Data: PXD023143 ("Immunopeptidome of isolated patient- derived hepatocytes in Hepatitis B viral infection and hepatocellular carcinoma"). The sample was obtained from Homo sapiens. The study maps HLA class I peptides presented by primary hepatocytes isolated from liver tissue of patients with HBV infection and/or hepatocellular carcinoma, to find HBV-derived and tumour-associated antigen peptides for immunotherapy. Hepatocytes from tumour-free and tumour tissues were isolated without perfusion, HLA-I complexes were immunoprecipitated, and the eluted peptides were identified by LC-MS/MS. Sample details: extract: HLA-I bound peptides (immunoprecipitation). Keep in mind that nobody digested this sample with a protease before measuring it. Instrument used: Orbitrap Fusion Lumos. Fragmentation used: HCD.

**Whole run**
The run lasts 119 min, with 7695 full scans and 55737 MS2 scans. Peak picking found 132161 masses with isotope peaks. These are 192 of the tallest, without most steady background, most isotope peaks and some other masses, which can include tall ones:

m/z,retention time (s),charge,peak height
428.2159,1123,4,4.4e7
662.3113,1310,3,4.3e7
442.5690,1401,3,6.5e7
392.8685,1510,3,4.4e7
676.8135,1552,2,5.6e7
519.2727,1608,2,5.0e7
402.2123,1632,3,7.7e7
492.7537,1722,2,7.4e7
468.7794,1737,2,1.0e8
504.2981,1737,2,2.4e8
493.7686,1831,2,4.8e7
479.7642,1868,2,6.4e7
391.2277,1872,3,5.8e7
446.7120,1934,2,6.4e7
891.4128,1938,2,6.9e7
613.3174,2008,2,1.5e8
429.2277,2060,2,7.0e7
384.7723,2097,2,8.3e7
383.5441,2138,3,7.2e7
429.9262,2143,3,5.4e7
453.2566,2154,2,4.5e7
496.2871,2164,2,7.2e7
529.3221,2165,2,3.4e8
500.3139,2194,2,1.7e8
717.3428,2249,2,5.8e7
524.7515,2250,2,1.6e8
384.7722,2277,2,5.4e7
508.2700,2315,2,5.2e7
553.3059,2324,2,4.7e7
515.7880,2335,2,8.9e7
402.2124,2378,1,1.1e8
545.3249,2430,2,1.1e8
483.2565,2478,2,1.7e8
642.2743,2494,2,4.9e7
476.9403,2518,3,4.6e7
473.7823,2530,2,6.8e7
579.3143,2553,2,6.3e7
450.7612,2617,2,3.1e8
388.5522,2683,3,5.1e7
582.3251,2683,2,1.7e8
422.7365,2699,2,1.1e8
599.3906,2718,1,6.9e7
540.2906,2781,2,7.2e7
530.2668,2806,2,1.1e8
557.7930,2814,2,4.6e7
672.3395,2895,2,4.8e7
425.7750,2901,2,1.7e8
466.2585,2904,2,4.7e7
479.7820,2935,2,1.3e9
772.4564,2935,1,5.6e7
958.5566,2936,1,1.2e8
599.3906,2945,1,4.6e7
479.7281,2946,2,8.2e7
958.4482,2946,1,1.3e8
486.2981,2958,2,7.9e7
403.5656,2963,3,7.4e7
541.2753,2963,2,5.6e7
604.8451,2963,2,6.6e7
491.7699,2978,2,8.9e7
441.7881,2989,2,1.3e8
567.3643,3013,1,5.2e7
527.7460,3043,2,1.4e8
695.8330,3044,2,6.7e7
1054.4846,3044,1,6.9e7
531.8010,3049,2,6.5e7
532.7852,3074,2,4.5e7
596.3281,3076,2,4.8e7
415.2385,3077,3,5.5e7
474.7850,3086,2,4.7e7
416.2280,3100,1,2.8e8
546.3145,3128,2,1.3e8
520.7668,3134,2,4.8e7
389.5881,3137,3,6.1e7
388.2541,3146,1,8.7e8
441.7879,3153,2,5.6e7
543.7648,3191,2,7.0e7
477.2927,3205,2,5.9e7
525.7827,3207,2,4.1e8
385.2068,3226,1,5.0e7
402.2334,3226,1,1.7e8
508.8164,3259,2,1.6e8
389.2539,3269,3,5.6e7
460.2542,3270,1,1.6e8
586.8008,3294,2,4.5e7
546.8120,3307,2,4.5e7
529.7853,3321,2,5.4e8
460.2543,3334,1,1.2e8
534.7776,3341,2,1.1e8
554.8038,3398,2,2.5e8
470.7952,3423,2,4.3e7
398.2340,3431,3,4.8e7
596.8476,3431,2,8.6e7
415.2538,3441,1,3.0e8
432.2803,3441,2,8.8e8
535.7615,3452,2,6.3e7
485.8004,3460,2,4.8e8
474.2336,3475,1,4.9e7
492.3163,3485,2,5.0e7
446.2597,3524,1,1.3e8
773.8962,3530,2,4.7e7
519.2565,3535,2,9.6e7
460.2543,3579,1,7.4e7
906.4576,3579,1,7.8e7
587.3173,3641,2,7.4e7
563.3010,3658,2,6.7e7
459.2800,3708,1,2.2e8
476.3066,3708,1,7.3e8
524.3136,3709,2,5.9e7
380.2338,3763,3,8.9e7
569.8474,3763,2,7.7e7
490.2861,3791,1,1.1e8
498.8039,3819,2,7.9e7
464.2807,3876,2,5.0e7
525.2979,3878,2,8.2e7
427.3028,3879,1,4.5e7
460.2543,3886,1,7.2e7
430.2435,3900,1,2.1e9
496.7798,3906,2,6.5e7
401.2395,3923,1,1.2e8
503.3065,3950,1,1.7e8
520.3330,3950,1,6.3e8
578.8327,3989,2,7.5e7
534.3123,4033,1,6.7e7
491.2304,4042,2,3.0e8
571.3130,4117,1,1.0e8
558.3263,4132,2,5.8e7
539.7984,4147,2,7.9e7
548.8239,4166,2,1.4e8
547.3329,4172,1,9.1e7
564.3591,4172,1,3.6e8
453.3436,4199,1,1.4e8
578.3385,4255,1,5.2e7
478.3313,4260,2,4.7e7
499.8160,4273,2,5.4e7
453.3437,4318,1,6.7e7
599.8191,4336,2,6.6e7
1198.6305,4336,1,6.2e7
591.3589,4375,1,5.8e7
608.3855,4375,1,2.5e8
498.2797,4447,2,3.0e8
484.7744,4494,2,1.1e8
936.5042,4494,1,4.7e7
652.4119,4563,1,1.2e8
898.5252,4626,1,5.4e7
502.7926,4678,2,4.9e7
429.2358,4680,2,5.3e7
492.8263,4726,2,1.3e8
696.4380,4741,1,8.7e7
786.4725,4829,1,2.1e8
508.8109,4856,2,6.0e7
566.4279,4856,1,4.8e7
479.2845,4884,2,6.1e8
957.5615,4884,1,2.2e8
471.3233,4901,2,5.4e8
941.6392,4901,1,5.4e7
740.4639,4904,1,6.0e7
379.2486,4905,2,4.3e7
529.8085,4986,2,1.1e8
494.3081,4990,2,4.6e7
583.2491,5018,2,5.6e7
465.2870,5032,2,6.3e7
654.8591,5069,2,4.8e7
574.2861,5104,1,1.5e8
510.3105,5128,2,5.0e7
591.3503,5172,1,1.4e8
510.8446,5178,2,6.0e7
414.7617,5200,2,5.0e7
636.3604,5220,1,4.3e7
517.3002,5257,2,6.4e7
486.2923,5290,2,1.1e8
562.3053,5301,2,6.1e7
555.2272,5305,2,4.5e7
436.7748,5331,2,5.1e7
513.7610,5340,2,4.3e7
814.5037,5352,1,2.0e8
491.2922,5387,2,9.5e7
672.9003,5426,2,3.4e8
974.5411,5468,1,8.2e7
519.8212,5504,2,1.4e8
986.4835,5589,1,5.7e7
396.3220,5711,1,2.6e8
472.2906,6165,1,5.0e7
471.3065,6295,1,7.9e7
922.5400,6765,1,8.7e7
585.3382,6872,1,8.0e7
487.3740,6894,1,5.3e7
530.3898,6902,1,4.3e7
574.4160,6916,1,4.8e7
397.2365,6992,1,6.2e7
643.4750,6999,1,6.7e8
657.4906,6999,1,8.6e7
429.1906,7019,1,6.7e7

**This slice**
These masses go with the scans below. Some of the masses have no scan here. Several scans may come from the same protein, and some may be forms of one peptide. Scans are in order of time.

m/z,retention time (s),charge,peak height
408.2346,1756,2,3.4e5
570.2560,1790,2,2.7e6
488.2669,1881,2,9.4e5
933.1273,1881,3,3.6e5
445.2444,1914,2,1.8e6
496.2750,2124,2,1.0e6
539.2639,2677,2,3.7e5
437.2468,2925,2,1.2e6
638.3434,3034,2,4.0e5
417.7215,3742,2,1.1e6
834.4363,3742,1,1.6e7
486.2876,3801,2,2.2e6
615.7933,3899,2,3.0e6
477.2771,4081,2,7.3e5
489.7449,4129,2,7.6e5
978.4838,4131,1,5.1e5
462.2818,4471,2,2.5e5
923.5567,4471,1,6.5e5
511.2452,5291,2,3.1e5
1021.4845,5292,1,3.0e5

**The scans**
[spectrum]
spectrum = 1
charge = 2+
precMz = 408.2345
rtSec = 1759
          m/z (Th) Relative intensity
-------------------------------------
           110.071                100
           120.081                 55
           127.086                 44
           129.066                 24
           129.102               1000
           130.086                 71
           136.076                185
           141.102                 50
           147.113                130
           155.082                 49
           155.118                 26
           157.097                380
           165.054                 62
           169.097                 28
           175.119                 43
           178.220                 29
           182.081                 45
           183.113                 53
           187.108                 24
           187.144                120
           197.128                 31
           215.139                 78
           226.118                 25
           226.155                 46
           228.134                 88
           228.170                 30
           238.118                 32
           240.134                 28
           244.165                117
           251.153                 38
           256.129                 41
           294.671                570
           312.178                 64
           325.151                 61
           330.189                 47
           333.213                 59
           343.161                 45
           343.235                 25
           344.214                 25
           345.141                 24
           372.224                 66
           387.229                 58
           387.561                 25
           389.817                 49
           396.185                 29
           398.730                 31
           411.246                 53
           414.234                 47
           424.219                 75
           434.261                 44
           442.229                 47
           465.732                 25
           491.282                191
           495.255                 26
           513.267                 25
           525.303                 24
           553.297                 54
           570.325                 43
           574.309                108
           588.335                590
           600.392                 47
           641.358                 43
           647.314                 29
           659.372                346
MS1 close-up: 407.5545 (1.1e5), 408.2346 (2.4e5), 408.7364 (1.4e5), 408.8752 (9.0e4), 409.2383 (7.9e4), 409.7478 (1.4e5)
What each peak is:
* 147.113 = y1
* 333.213 = y3
* 434.261 = y4
* 491.282 = y5
* 588.335 = y6
* 294.671 = y6^2+
* 659.372 = y7
* 330.189 = y7^2+
* 157.097 = b2
* 228.134 = b3
* 130.086 = y1-17
* 228.170 = y2-18
* 570.325 = y6-18
* 641.358 = y7-18
* 129.102 = a2
* 127.086 = int(PG-28)
* 141.102 = int(AP-28)
* 155.082 = int(PG)
* 169.097 = int(AP)
* 187.108 = int(SV)
* 226.118 = int(APG)
* 238.118 = int(PGT-18)
* 256.129 = int(PGT)
* 343.161 = int(PGTS)
* 442.229 = int(PGTSV)
ID: GVAPGTSVK, probability 99%
Source protein: Phosphoenolpyruvate carboxykinase, cytosolic [GTP] (PCK1, P35558)

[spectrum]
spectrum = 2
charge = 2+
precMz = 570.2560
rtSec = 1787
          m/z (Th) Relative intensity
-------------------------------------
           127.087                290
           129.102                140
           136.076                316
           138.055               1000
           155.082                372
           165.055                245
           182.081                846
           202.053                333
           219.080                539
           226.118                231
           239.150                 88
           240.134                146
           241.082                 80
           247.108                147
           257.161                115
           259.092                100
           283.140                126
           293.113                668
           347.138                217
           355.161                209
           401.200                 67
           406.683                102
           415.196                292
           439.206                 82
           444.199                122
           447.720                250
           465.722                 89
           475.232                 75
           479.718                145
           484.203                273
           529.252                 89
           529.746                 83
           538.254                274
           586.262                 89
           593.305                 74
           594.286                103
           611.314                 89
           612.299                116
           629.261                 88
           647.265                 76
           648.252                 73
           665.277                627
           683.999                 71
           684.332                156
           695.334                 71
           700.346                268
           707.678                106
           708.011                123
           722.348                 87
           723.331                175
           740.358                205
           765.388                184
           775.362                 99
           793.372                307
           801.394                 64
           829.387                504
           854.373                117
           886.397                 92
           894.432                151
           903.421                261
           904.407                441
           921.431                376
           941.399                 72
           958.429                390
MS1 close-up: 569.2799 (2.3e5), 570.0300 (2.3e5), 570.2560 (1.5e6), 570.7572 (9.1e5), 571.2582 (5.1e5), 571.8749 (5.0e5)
What each peak is:
* 182.081 = y1
* 665.277 = y5
* 793.372 = y6
* 921.431 = y7
* 219.080 = b2
* 347.138 = b3
* 475.232 = b4
* 700.346 = b6
* 829.387 = b7
* 415.196 = b7^2+
* 958.429 = b8
* 479.718 = b8^2+
* 293.113 = y2-18
* 647.265 = y5-18
* 648.252 = y5-17
* 775.362 = y6-18
* 903.421 = y7-18
* 904.407 = y7-17
* 155.082 = b2-64
* 283.140 = b3-64
* 765.388 = b7-64
* 406.683 = b7-17^2+
* 894.432 = b8-64
* 941.399 = b8-17
* 801.394 = a7
* 538.254 = p-64^2+
* 226.118 = int(PQ)
* 241.082 = int(EE-18)
* 257.161 = int(QK)
* 259.092 = int(EE)
* 355.161 = int(PQE)
* 484.203 = int(PQEE)
* 136.076 = immonium Y
ID: AM[Oxidation]QKPQEEY, probability 99%
Source protein: Unconventional myosin-If (MYO1F, O00160)

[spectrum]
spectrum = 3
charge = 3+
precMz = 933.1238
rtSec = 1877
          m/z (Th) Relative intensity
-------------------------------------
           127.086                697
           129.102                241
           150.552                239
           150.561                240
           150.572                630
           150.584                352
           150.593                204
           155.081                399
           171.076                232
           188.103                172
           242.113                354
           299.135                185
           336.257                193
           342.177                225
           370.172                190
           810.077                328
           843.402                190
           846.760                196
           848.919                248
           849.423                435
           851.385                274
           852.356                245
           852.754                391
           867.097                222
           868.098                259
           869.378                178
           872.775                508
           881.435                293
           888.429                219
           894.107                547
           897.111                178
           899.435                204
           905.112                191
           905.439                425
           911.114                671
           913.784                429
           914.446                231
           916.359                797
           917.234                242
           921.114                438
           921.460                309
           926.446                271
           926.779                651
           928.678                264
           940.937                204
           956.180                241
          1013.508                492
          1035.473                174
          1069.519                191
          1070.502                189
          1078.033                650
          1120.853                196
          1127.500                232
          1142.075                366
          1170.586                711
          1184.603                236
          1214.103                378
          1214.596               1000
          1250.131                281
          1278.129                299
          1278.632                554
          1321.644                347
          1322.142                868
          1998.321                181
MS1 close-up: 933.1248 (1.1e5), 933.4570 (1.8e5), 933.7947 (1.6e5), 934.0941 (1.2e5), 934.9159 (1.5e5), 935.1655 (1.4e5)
What each peak is: no ion series assigned
ID: not identified

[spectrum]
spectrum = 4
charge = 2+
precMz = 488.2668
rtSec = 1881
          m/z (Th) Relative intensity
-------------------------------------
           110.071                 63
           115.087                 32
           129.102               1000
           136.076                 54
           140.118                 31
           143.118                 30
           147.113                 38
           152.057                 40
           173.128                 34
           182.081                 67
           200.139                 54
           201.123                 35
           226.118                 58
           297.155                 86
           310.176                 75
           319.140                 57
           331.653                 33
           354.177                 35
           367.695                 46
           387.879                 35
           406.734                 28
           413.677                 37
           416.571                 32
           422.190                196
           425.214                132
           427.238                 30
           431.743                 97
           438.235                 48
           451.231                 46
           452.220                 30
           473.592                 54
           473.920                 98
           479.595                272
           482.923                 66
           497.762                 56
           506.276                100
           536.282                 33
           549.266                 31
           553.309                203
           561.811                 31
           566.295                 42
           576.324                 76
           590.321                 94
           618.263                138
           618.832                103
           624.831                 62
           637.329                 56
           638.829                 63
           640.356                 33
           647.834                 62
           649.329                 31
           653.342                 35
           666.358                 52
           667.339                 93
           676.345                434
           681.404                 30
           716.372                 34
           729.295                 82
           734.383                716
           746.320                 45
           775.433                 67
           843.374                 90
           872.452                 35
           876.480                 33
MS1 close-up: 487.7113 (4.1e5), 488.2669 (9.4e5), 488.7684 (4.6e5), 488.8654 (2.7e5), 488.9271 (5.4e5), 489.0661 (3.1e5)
What each peak is:
* 182.081 = y1
* 310.176 = y2
* 438.235 = y4
* 566.295 = y5
* 637.329 = y6
* 734.383 = y7
* 367.695 = y7^2+
* 431.743 = y8^2+
* 666.358 = b7
* 549.266 = y5-17
* 649.329 = b7-17
* 297.155 = int(PAQ)
* 354.177 = int(PAQG)
* 425.214 = int(PAQGA)
* 553.309 = int(PAQGAK)
* 136.076 = immonium Y
ID: [Acetyl]-AKPAQGAKY, probability 99%
Source protein: Annexin A6 (ANXA6, P08133)

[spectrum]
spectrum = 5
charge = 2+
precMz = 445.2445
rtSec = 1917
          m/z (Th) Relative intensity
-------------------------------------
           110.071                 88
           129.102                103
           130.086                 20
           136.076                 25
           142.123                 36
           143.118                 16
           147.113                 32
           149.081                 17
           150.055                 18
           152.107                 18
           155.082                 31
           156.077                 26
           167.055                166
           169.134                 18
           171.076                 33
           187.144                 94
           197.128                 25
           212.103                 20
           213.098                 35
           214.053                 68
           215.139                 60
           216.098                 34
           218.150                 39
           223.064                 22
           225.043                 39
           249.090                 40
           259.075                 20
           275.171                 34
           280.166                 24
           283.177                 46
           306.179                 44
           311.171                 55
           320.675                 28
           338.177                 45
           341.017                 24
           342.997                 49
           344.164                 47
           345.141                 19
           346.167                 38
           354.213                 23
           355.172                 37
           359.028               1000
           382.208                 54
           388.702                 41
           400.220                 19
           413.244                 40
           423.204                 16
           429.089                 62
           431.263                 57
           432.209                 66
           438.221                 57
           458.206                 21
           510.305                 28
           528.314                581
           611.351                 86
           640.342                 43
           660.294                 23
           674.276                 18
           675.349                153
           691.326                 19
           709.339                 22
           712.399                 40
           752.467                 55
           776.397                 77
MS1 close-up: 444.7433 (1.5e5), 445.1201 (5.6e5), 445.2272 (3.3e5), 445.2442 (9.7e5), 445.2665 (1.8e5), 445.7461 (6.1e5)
What each peak is:
* 147.113 = y1
* 218.150 = y2
* 431.263 = y5
* 528.314 = y6
* 675.349 = y7
* 338.177 = y7^2+
* 776.397 = y8
* 388.702 = y8^2+
* 215.139 = b2
* 129.102 = y1-18
* 130.086 = y1-17
* 611.351 = y7-64
* 306.179 = y7-64^2+
* 712.399 = y8-64
* 197.128 = b2-18
* 344.164 = b3-18
* 187.144 = a2
* 413.244 = p-64^2+
* 212.103 = int(PGG)
* 311.171 = int(PGGV)
* 382.208 = int(PGGVA)
ID: LTM[Oxidation]PGGVAK, probability 99%
Source protein: SH3 domain-binding protein 2 (SH3BP2, P78314)

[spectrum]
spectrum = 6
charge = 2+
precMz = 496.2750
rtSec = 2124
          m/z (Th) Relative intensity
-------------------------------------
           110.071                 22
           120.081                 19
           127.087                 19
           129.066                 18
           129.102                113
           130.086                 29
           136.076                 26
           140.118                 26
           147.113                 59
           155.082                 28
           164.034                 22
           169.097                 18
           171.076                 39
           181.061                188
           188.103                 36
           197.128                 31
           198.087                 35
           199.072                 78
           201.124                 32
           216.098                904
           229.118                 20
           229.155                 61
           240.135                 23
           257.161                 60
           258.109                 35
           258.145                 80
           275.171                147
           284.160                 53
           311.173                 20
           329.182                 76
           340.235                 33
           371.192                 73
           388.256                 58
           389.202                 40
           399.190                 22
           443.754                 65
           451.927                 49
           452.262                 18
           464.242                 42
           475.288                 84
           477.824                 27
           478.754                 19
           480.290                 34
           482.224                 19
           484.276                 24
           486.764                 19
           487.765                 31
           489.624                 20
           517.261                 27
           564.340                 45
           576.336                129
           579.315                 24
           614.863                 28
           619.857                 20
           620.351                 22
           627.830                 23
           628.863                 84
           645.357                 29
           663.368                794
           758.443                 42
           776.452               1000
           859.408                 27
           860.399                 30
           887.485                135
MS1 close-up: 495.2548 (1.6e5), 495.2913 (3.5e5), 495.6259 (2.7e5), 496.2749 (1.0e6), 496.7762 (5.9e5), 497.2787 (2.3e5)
What each peak is:
* 147.113 = y1
* 275.171 = y2
* 388.256 = y3
* 475.288 = y4
* 576.336 = y5
* 663.368 = y6
* 776.452 = y7
* 216.098 = b2
* 329.182 = b3
* 517.261 = b5
* 129.102 = y1-18
* 130.086 = y1-17
* 257.161 = y2-18
* 258.145 = y2-17
* 645.357 = y6-18
* 758.443 = y7-18
* 887.485 = y8-17
* 443.754 = y8-18^2+
* 198.087 = b2-18
* 199.072 = b2-17
* 311.173 = b3-18
* 399.190 = b4-17
* 188.103 = a2
* 487.765 = p-17^2+
* 201.124 = int(IS)
* 389.202 = int(ISTS)
ID: SQISTSIQK, probability 99%
Source protein: Protein NPAT (NPAT, Q14207)

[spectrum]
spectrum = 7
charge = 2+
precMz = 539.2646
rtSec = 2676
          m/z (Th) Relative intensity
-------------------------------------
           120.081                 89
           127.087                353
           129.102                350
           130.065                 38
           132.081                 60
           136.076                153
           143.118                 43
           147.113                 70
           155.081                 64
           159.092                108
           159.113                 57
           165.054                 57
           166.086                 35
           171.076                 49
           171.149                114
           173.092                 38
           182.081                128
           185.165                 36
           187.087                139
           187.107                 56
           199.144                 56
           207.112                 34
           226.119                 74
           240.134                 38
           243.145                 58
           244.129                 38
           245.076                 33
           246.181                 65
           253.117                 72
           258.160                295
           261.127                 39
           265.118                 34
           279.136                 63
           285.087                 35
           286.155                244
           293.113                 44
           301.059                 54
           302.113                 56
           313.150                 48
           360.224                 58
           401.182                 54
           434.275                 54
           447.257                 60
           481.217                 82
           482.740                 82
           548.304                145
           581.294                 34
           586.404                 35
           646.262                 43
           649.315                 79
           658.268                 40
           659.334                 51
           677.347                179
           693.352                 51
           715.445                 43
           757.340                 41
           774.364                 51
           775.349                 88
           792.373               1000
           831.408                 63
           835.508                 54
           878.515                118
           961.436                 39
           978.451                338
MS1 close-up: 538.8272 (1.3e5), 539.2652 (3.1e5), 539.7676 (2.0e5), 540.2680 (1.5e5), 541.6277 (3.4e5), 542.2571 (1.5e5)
What each peak is:
* 246.181 = y2
* 360.224 = y3
* 447.257 = y4
* 548.304 = y5
* 677.347 = y6
* 792.373 = y7
* 978.451 = y8
* 286.155 = b2
* 401.182 = b3
* 659.334 = y6-18
* 774.364 = y7-18
* 775.349 = y7-17
* 481.217 = y8-17^2+
* 258.160 = a2
* 243.145 = int(NK)
* 245.076 = int(DE)
* 302.113 = int(WD)
* 159.092 = immonium W
ID: VWDETSNKV, probability 99%
Source protein: SH3 domain-binding protein 2 (SH3BP2, P78314)

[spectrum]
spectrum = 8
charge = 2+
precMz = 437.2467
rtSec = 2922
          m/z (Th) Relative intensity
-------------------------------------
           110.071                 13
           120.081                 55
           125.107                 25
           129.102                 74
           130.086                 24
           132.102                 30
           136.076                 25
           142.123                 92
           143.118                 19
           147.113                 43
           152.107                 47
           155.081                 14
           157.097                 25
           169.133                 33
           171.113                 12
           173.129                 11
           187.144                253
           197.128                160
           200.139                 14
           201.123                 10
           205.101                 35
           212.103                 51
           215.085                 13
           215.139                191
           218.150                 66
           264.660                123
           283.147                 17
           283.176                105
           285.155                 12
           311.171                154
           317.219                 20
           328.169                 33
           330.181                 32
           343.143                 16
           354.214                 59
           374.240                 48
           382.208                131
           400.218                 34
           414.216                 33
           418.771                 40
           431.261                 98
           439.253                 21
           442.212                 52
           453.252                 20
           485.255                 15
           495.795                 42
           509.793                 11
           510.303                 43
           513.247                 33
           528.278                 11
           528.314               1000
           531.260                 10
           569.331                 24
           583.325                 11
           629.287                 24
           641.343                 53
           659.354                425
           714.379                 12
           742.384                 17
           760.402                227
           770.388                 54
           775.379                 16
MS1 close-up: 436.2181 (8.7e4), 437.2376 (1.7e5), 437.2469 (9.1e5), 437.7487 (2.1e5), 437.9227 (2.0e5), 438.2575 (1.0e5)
Relative to scan 5, the neutral mass is about 16.00 Da lighter. Shared peaks include scan 5's b2, y1, y2, y5 and y6. Shifted by that mass, divided by the ion's charge: scan 5's y7 to 659.354, y7^2+ to 330.181, y8 to 760.402.
What each peak is:
* 147.113 = y1
* 218.150 = y2
* 317.219 = y3
* 374.240 = y4
* 431.261 = y5
* 528.314 = y6
* 264.660 = y6^2+
* 659.354 = y7
* 330.181 = y7^2+
* 760.402 = y8
* 215.139 = b2
* 129.102 = y1-18
* 130.086 = y1-17
* 200.139 = y2-18
* 201.123 = y2-17
* 742.384 = y8-18
* 197.128 = b2-18
* 328.169 = b3-18
* 187.144 = a2
* 143.118 = int(VA-28)
* 155.081 = int(PG)
* 157.097 = int(GV)
* 171.113 = int(VA)
* 212.103 = int(PGG)
* 285.155 = int(GGVA)
* 311.171 = int(PGGV)
* 343.143 = int(MPGG)
* 382.208 = int(PGGVA)
ID: LTMPGGVAK, probability 99%
Source protein: SH3 domain-binding protein 2 (SH3BP2, P78314)

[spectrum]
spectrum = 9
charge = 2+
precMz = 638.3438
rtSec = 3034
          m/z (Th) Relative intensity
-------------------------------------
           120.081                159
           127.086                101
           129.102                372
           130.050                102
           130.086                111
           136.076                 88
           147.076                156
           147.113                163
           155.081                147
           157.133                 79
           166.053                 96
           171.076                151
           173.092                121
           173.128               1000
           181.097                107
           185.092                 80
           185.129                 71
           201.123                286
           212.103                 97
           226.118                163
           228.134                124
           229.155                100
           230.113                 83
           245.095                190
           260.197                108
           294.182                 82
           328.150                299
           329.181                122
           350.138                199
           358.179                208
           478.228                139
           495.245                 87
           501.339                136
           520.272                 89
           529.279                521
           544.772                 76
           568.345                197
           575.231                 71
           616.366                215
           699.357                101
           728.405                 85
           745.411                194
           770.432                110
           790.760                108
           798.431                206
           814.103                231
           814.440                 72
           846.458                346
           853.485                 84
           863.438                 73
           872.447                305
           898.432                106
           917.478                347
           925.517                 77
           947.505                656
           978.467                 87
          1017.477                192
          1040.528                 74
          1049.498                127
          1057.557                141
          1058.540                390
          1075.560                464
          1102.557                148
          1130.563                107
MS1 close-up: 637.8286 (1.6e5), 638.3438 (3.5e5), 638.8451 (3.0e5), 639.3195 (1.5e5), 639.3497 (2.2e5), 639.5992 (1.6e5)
What each peak is:
* 147.113 = y1
* 260.197 = y2
* 501.339 = y4
* 616.366 = y5
* 745.411 = y6
* 846.458 = y7
* 947.505 = y8
* 1075.560 = y9
* 201.123 = b2
* 329.181 = b3
* 129.102 = y1-18
* 130.086 = y1-17
* 1057.557 = y9-18
* 1058.540 = y9-17
* 529.279 = y9-18^2+
* 173.128 = a2
* 212.103 = int(QT-18)
* 228.134 = int(VQ)
* 230.113 = int(QT)
ID: TVQTTEDQILK, probability 99%
Source protein: Vinculin (VCL, P18206)

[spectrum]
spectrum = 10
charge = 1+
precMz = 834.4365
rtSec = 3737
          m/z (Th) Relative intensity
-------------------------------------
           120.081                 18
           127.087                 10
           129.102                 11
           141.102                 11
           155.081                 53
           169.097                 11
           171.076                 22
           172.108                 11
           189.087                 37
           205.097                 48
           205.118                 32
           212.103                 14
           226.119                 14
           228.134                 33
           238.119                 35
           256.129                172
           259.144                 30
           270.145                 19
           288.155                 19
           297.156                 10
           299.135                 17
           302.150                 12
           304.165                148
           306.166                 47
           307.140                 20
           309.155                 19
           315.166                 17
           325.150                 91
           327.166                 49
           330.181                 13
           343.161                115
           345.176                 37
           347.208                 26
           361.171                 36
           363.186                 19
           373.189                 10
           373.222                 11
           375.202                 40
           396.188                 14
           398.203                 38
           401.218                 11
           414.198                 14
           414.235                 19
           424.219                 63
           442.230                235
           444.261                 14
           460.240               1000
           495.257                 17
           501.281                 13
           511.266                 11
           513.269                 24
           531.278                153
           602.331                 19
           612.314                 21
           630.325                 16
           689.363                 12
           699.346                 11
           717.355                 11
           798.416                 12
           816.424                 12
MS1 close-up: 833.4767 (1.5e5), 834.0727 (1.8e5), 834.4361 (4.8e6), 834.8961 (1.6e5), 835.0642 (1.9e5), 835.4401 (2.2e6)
What each peak is:
* 205.118 = y2
* 306.166 = y3
* 363.186 = y4
* 460.240 = y5
* 531.278 = y6
* 205.097 = b2
* 304.165 = b3
* 375.202 = b4
* 630.325 = b7
* 717.355 = b8
* 288.155 = y3-18
* 345.176 = y4-18
* 442.230 = y5-18
* 513.269 = y6-18
* 511.266 = b6-18
* 612.314 = b7-18
* 699.346 = b8-18
* 347.208 = a4
* 602.331 = a7
* 689.363 = a8
* 816.424 = p-18
* 127.087 = int(PG-28)
* 141.102 = int(AP-28)
* 155.081 = int(PG)
* 169.097 = int(AP)
* 171.076 = int(TS-18)
* 189.087 = int(TS)
* 226.119 = int(APG)
* 228.134 = int(GVA)
* 238.119 = int(PGT-18)
* 256.129 = int(PGT)
* 327.166 = int(APGT)
* 343.161 = int(PGTS)
* 120.081 = immonium F
ID: FGVAPGTSV, probability 99%
Source protein: Phosphoenolpyruvate carboxykinase, cytosolic [GTP] (PCK1, P35558)

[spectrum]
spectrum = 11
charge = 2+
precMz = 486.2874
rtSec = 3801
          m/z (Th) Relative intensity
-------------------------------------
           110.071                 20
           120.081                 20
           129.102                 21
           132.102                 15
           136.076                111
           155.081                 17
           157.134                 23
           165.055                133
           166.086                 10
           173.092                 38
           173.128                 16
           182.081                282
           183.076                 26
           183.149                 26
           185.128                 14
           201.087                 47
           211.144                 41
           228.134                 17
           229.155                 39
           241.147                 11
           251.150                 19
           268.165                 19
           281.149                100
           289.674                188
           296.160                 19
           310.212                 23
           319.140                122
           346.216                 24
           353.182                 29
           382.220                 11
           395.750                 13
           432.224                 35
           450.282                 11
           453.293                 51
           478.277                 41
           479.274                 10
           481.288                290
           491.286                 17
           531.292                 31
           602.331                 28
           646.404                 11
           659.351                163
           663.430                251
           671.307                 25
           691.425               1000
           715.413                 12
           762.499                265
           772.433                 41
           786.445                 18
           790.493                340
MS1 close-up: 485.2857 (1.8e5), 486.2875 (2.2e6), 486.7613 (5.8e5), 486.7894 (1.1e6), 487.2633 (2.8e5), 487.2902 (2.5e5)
What each peak is:
* 182.081 = y1
* 281.149 = y2
* 491.286 = y4
* 382.220 = b4
* 481.288 = b5
* 241.147 = b5^2+
* 289.674 = b6^2+
* 691.425 = b7
* 346.216 = b7^2+
* 790.493 = b8
* 395.750 = b8^2+
* 453.293 = a5
* 663.430 = a7
* 762.499 = a8
* 183.149 = int(PL-28)
* 211.144 = int(PL)
* 228.134 = int(AGV)
* 310.212 = int(VPL)
* 136.076 = immonium Y
ID: RPAGVPLVY, probability 99%
Source protein: Phosphoenolpyruvate carboxykinase, cytosolic [GTP] (PCK1, P35558)
Probable second peptide in the scan: EAIGAVIHY, charge 2, m/z 486.76; its peaks: b2 201.087, y2 319.140, y3 432.224, y4 531.292, y5 602.331, y6 659.351, y7 772.433

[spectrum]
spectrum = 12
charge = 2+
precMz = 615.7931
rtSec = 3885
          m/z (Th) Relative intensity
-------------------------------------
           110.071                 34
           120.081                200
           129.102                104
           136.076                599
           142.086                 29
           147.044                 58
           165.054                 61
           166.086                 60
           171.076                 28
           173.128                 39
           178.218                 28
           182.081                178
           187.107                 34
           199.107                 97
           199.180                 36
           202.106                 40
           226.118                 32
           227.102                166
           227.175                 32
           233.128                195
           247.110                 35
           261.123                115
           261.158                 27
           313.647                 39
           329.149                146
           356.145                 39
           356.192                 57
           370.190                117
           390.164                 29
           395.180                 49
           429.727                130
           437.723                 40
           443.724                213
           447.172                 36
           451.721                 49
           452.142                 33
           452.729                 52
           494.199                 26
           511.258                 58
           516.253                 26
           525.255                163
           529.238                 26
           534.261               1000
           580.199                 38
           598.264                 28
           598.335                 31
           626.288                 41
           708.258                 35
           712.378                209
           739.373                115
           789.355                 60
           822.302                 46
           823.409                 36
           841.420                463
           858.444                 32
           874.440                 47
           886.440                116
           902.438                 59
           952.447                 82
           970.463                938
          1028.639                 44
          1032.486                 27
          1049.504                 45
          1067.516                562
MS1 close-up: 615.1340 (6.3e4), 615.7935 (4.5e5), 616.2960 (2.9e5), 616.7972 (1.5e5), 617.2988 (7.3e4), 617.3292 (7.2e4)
What each peak is:
* 182.081 = y1
* 329.149 = y2
* 598.335 = y4
* 712.378 = y5
* 841.420 = y6
* 970.463 = y7
* 1067.516 = y8
* 534.261 = y8^2+
* 261.123 = b2
* 390.164 = b3
* 789.355 = b6
* 395.180 = b6^2+
* 902.438 = b7
* 451.721 = b7^2+
* 1049.504 = b8
* 525.255 = b8^2+
* 823.409 = y6-18
* 952.447 = y7-18
* 1032.486 = b8-17
* 516.253 = b8-18^2+
* 233.128 = a2
* 874.440 = a7
* 199.107 = int(PE-28)
* 227.102 = int(PE)
* 261.158 = int(IF)
* 356.145 = int(PEE)
* 529.238 = int(EENR)
* 626.288 = int(PEENR)
* 739.373 = int(PEENRI)
* 120.081 = immonium F
* 136.076 = immonium Y
ID: YPEENRIFY, probability 99%
Source protein: Urea transporter 1 (SLC14A1, Q13336)

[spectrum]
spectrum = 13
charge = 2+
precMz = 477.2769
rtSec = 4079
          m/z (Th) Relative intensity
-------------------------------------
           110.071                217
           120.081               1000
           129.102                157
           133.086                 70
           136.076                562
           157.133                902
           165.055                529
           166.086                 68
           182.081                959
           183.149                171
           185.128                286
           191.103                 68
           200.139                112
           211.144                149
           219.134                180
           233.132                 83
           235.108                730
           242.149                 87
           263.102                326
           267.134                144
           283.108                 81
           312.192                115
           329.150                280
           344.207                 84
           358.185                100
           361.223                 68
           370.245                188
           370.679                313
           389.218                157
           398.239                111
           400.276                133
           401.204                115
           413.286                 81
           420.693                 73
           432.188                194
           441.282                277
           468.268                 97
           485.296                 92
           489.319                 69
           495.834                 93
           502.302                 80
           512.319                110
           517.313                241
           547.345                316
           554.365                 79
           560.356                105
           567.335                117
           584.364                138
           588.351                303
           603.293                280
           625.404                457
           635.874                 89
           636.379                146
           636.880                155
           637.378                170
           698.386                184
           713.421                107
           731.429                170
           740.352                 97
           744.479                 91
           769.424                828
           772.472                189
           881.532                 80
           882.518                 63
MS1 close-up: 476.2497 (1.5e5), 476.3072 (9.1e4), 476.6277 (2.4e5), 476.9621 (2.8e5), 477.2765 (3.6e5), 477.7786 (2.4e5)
What each peak is:
* 182.081 = y1
* 329.150 = y2
* 698.386 = y6
* 769.424 = y7
* 185.128 = b2
* 512.319 = b6
* 625.404 = b7
* 772.472 = b8
* 157.133 = a2
* 744.479 = a8
* 468.268 = p-18^2+
* 200.139 = int(AK)
* 242.149 = int(AGL)
* 370.245 = int(KAGL)
* 389.218 = int(AGLF)
* 120.081 = immonium F
* 136.076 = immonium Y
ID: ALAKAGLFY, probability 99%
Source protein: Baculoviral IAP repeat-containing protein 1 (NAIP, Q13075)

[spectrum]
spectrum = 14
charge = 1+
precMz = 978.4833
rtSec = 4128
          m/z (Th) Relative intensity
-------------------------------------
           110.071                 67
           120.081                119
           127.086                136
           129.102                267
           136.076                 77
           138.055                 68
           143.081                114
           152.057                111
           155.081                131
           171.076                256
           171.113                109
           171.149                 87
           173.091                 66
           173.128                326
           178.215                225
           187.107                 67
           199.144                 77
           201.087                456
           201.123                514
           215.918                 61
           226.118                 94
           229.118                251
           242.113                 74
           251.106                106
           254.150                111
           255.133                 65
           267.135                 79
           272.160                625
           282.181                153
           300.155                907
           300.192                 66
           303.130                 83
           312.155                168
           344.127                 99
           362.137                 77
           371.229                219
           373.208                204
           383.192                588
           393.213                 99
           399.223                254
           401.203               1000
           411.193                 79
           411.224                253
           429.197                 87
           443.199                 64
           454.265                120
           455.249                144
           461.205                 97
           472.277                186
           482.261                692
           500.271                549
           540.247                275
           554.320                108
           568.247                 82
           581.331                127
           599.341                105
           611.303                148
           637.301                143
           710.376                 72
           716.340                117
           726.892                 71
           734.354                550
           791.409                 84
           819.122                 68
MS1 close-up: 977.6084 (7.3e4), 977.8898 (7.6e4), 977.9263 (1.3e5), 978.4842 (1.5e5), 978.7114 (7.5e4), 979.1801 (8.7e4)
What each peak is:
* 251.106 = y2
* 201.123 = b2
* 272.160 = b3
* 401.203 = b4
* 500.271 = b5
* 599.341 = b6
* 362.137 = y3-18
* 461.205 = y4-18
* 383.192 = b4-18
* 482.261 = b5-18
* 581.331 = b6-18
* 710.376 = b7-18
* 173.128 = a2
* 373.208 = a4
* 472.277 = a5
* 300.155 = int(VAE)
* 399.223 = int(VAEV)
ID: TVAEVVETM, probability 99%
Source protein: Vinculin (VCL, P18206)

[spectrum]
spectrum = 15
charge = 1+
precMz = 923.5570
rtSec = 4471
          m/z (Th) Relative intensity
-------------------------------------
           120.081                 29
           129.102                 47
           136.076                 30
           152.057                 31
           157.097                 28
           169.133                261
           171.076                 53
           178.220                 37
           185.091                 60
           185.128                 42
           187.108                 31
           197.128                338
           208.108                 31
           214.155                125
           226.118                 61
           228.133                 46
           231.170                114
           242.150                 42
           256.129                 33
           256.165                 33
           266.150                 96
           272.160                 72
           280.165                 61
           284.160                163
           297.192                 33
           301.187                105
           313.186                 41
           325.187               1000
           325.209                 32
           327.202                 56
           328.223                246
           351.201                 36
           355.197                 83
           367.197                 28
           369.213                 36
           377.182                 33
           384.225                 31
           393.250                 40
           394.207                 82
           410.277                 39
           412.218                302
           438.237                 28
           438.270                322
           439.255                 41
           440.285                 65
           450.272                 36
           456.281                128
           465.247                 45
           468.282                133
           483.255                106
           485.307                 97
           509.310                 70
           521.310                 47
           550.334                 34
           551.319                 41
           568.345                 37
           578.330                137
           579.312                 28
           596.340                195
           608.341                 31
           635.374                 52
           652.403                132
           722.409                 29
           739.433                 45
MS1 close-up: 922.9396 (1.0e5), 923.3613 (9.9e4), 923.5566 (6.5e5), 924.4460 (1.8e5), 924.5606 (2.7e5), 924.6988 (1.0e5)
What each peak is:
* 231.170 = y2
* 328.223 = y3
* 456.281 = y4
* 652.403 = y6
* 739.433 = y7
* 185.128 = b2
* 272.160 = b3
* 369.213 = b4
* 468.282 = b5
* 596.340 = b6
* 438.270 = y4-18
* 439.255 = y4-17
* 635.374 = y6-17
* 722.409 = y7-17
* 351.201 = b4-18
* 450.272 = b5-18
* 578.330 = b6-18
* 579.312 = b6-17
* 440.285 = a5
* 568.345 = a6
* 256.129 = int(ASP)
* 266.150 = int(SPV-18)
* 284.160 = int(SPV)
* 325.187 = int(PVQ)
* 355.197 = int(ASPV)
* 412.218 = int(SPVQ)
* 521.310 = int(PVQPV)
ID: IASPVQPVL, probability 99%
Source protein: Protein NPAT (NPAT, Q14207)

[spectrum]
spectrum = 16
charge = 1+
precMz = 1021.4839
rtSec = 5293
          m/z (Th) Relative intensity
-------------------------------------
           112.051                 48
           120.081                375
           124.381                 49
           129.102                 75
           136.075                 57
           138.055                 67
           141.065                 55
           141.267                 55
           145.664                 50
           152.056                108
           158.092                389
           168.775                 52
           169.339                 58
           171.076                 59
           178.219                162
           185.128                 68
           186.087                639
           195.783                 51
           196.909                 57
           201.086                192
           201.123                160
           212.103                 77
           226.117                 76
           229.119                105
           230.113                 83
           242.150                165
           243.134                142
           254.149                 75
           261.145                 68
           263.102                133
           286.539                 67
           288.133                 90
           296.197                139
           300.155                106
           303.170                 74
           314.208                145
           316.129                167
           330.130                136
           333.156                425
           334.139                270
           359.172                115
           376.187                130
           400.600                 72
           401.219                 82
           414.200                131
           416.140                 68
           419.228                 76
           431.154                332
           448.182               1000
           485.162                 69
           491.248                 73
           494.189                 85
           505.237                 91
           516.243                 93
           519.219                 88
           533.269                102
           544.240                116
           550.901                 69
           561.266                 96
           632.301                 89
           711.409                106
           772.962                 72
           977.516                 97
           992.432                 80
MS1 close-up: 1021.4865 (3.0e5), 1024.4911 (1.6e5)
What each peak is:
* 261.145 = y2
* 186.087 = b2
* 333.156 = b3
* 448.182 = b4
* 561.266 = b5
* 632.301 = b6
* 243.134 = y2-18
* 431.154 = b4-17
* 544.240 = b5-17
* 158.092 = a2
* 533.269 = a5
* 185.128 = int(IA)
* 201.086 = int(AE)
* 201.123 = int(DI-28)
* 229.119 = int(DI)
* 263.102 = int(FD)
* 300.155 = int(DIA)
* 330.130 = int(AEE)
* 334.139 = int(AFD)
* 376.187 = int(FDI)
* 120.081 = immonium F
ID: NAFDIAEEL, probability 99%
Source protein: Methyl-CpG-binding domain protein 3 (MBD3, O95983)

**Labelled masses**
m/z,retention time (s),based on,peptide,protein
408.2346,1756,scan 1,GVAPGTSVK,PCK1
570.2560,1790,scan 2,AM[Oxidation]QKPQEEY,MYO1F
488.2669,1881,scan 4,[Acetyl]-AKPAQGAKY,ANXA6
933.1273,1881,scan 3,unlabelled,-
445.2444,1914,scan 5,LTM[Oxidation]PGGVAK,SH3BP2
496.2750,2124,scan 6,SQISTSIQK,NPAT
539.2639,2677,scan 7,VWDETSNKV,SH3BP2
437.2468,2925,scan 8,LTMPGGVAK,SH3BP2
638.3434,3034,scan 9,TVQTTEDQILK,VCL
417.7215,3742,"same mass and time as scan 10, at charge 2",FGVAPGTSV,PCK1
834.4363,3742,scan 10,FGVAPGTSV,PCK1
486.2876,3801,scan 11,RPAGVPLVY,PCK1
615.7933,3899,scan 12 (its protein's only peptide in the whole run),YPEENRIFY,SLC14A1 (rests on one peptide)
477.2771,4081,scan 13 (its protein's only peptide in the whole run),ALAKAGLFY,NAIP (rests on one peptide)
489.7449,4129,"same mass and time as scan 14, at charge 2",TVAEVVETM,VCL
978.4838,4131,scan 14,TVAEVVETM,VCL
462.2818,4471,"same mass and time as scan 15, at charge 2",IASPVQPVL,NPAT
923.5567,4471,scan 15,IASPVQPVL,NPAT
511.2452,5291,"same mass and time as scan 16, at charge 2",NAFDIAEEL,MBD3
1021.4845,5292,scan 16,NAFDIAEEL,MBD3

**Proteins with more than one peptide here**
- Scans 1, 10 and 11: 3 peptides of Phosphoenolpyruvate carboxykinase, cytosolic [GTP] (PCK1, P35558). These scans cover residues 333-342 and 437-445 of its 622 residues.
- Scans 5, 7 and 8: 2 peptides of SH3 domain-binding protein 2 (SH3BP2, P78314). These scans cover residues 21-29 and 500-508 of its 561 residues.
- Scans 6 and 15: 2 peptides of Protein NPAT (NPAT, Q14207). These scans cover residues 417-425 and 934-942 of its 1427 residues.
- Scans 9 and 14: 2 peptides of Vinculin (VCL, P18206). These scans cover residues 61-71 and 146-154 of its 1134 residues.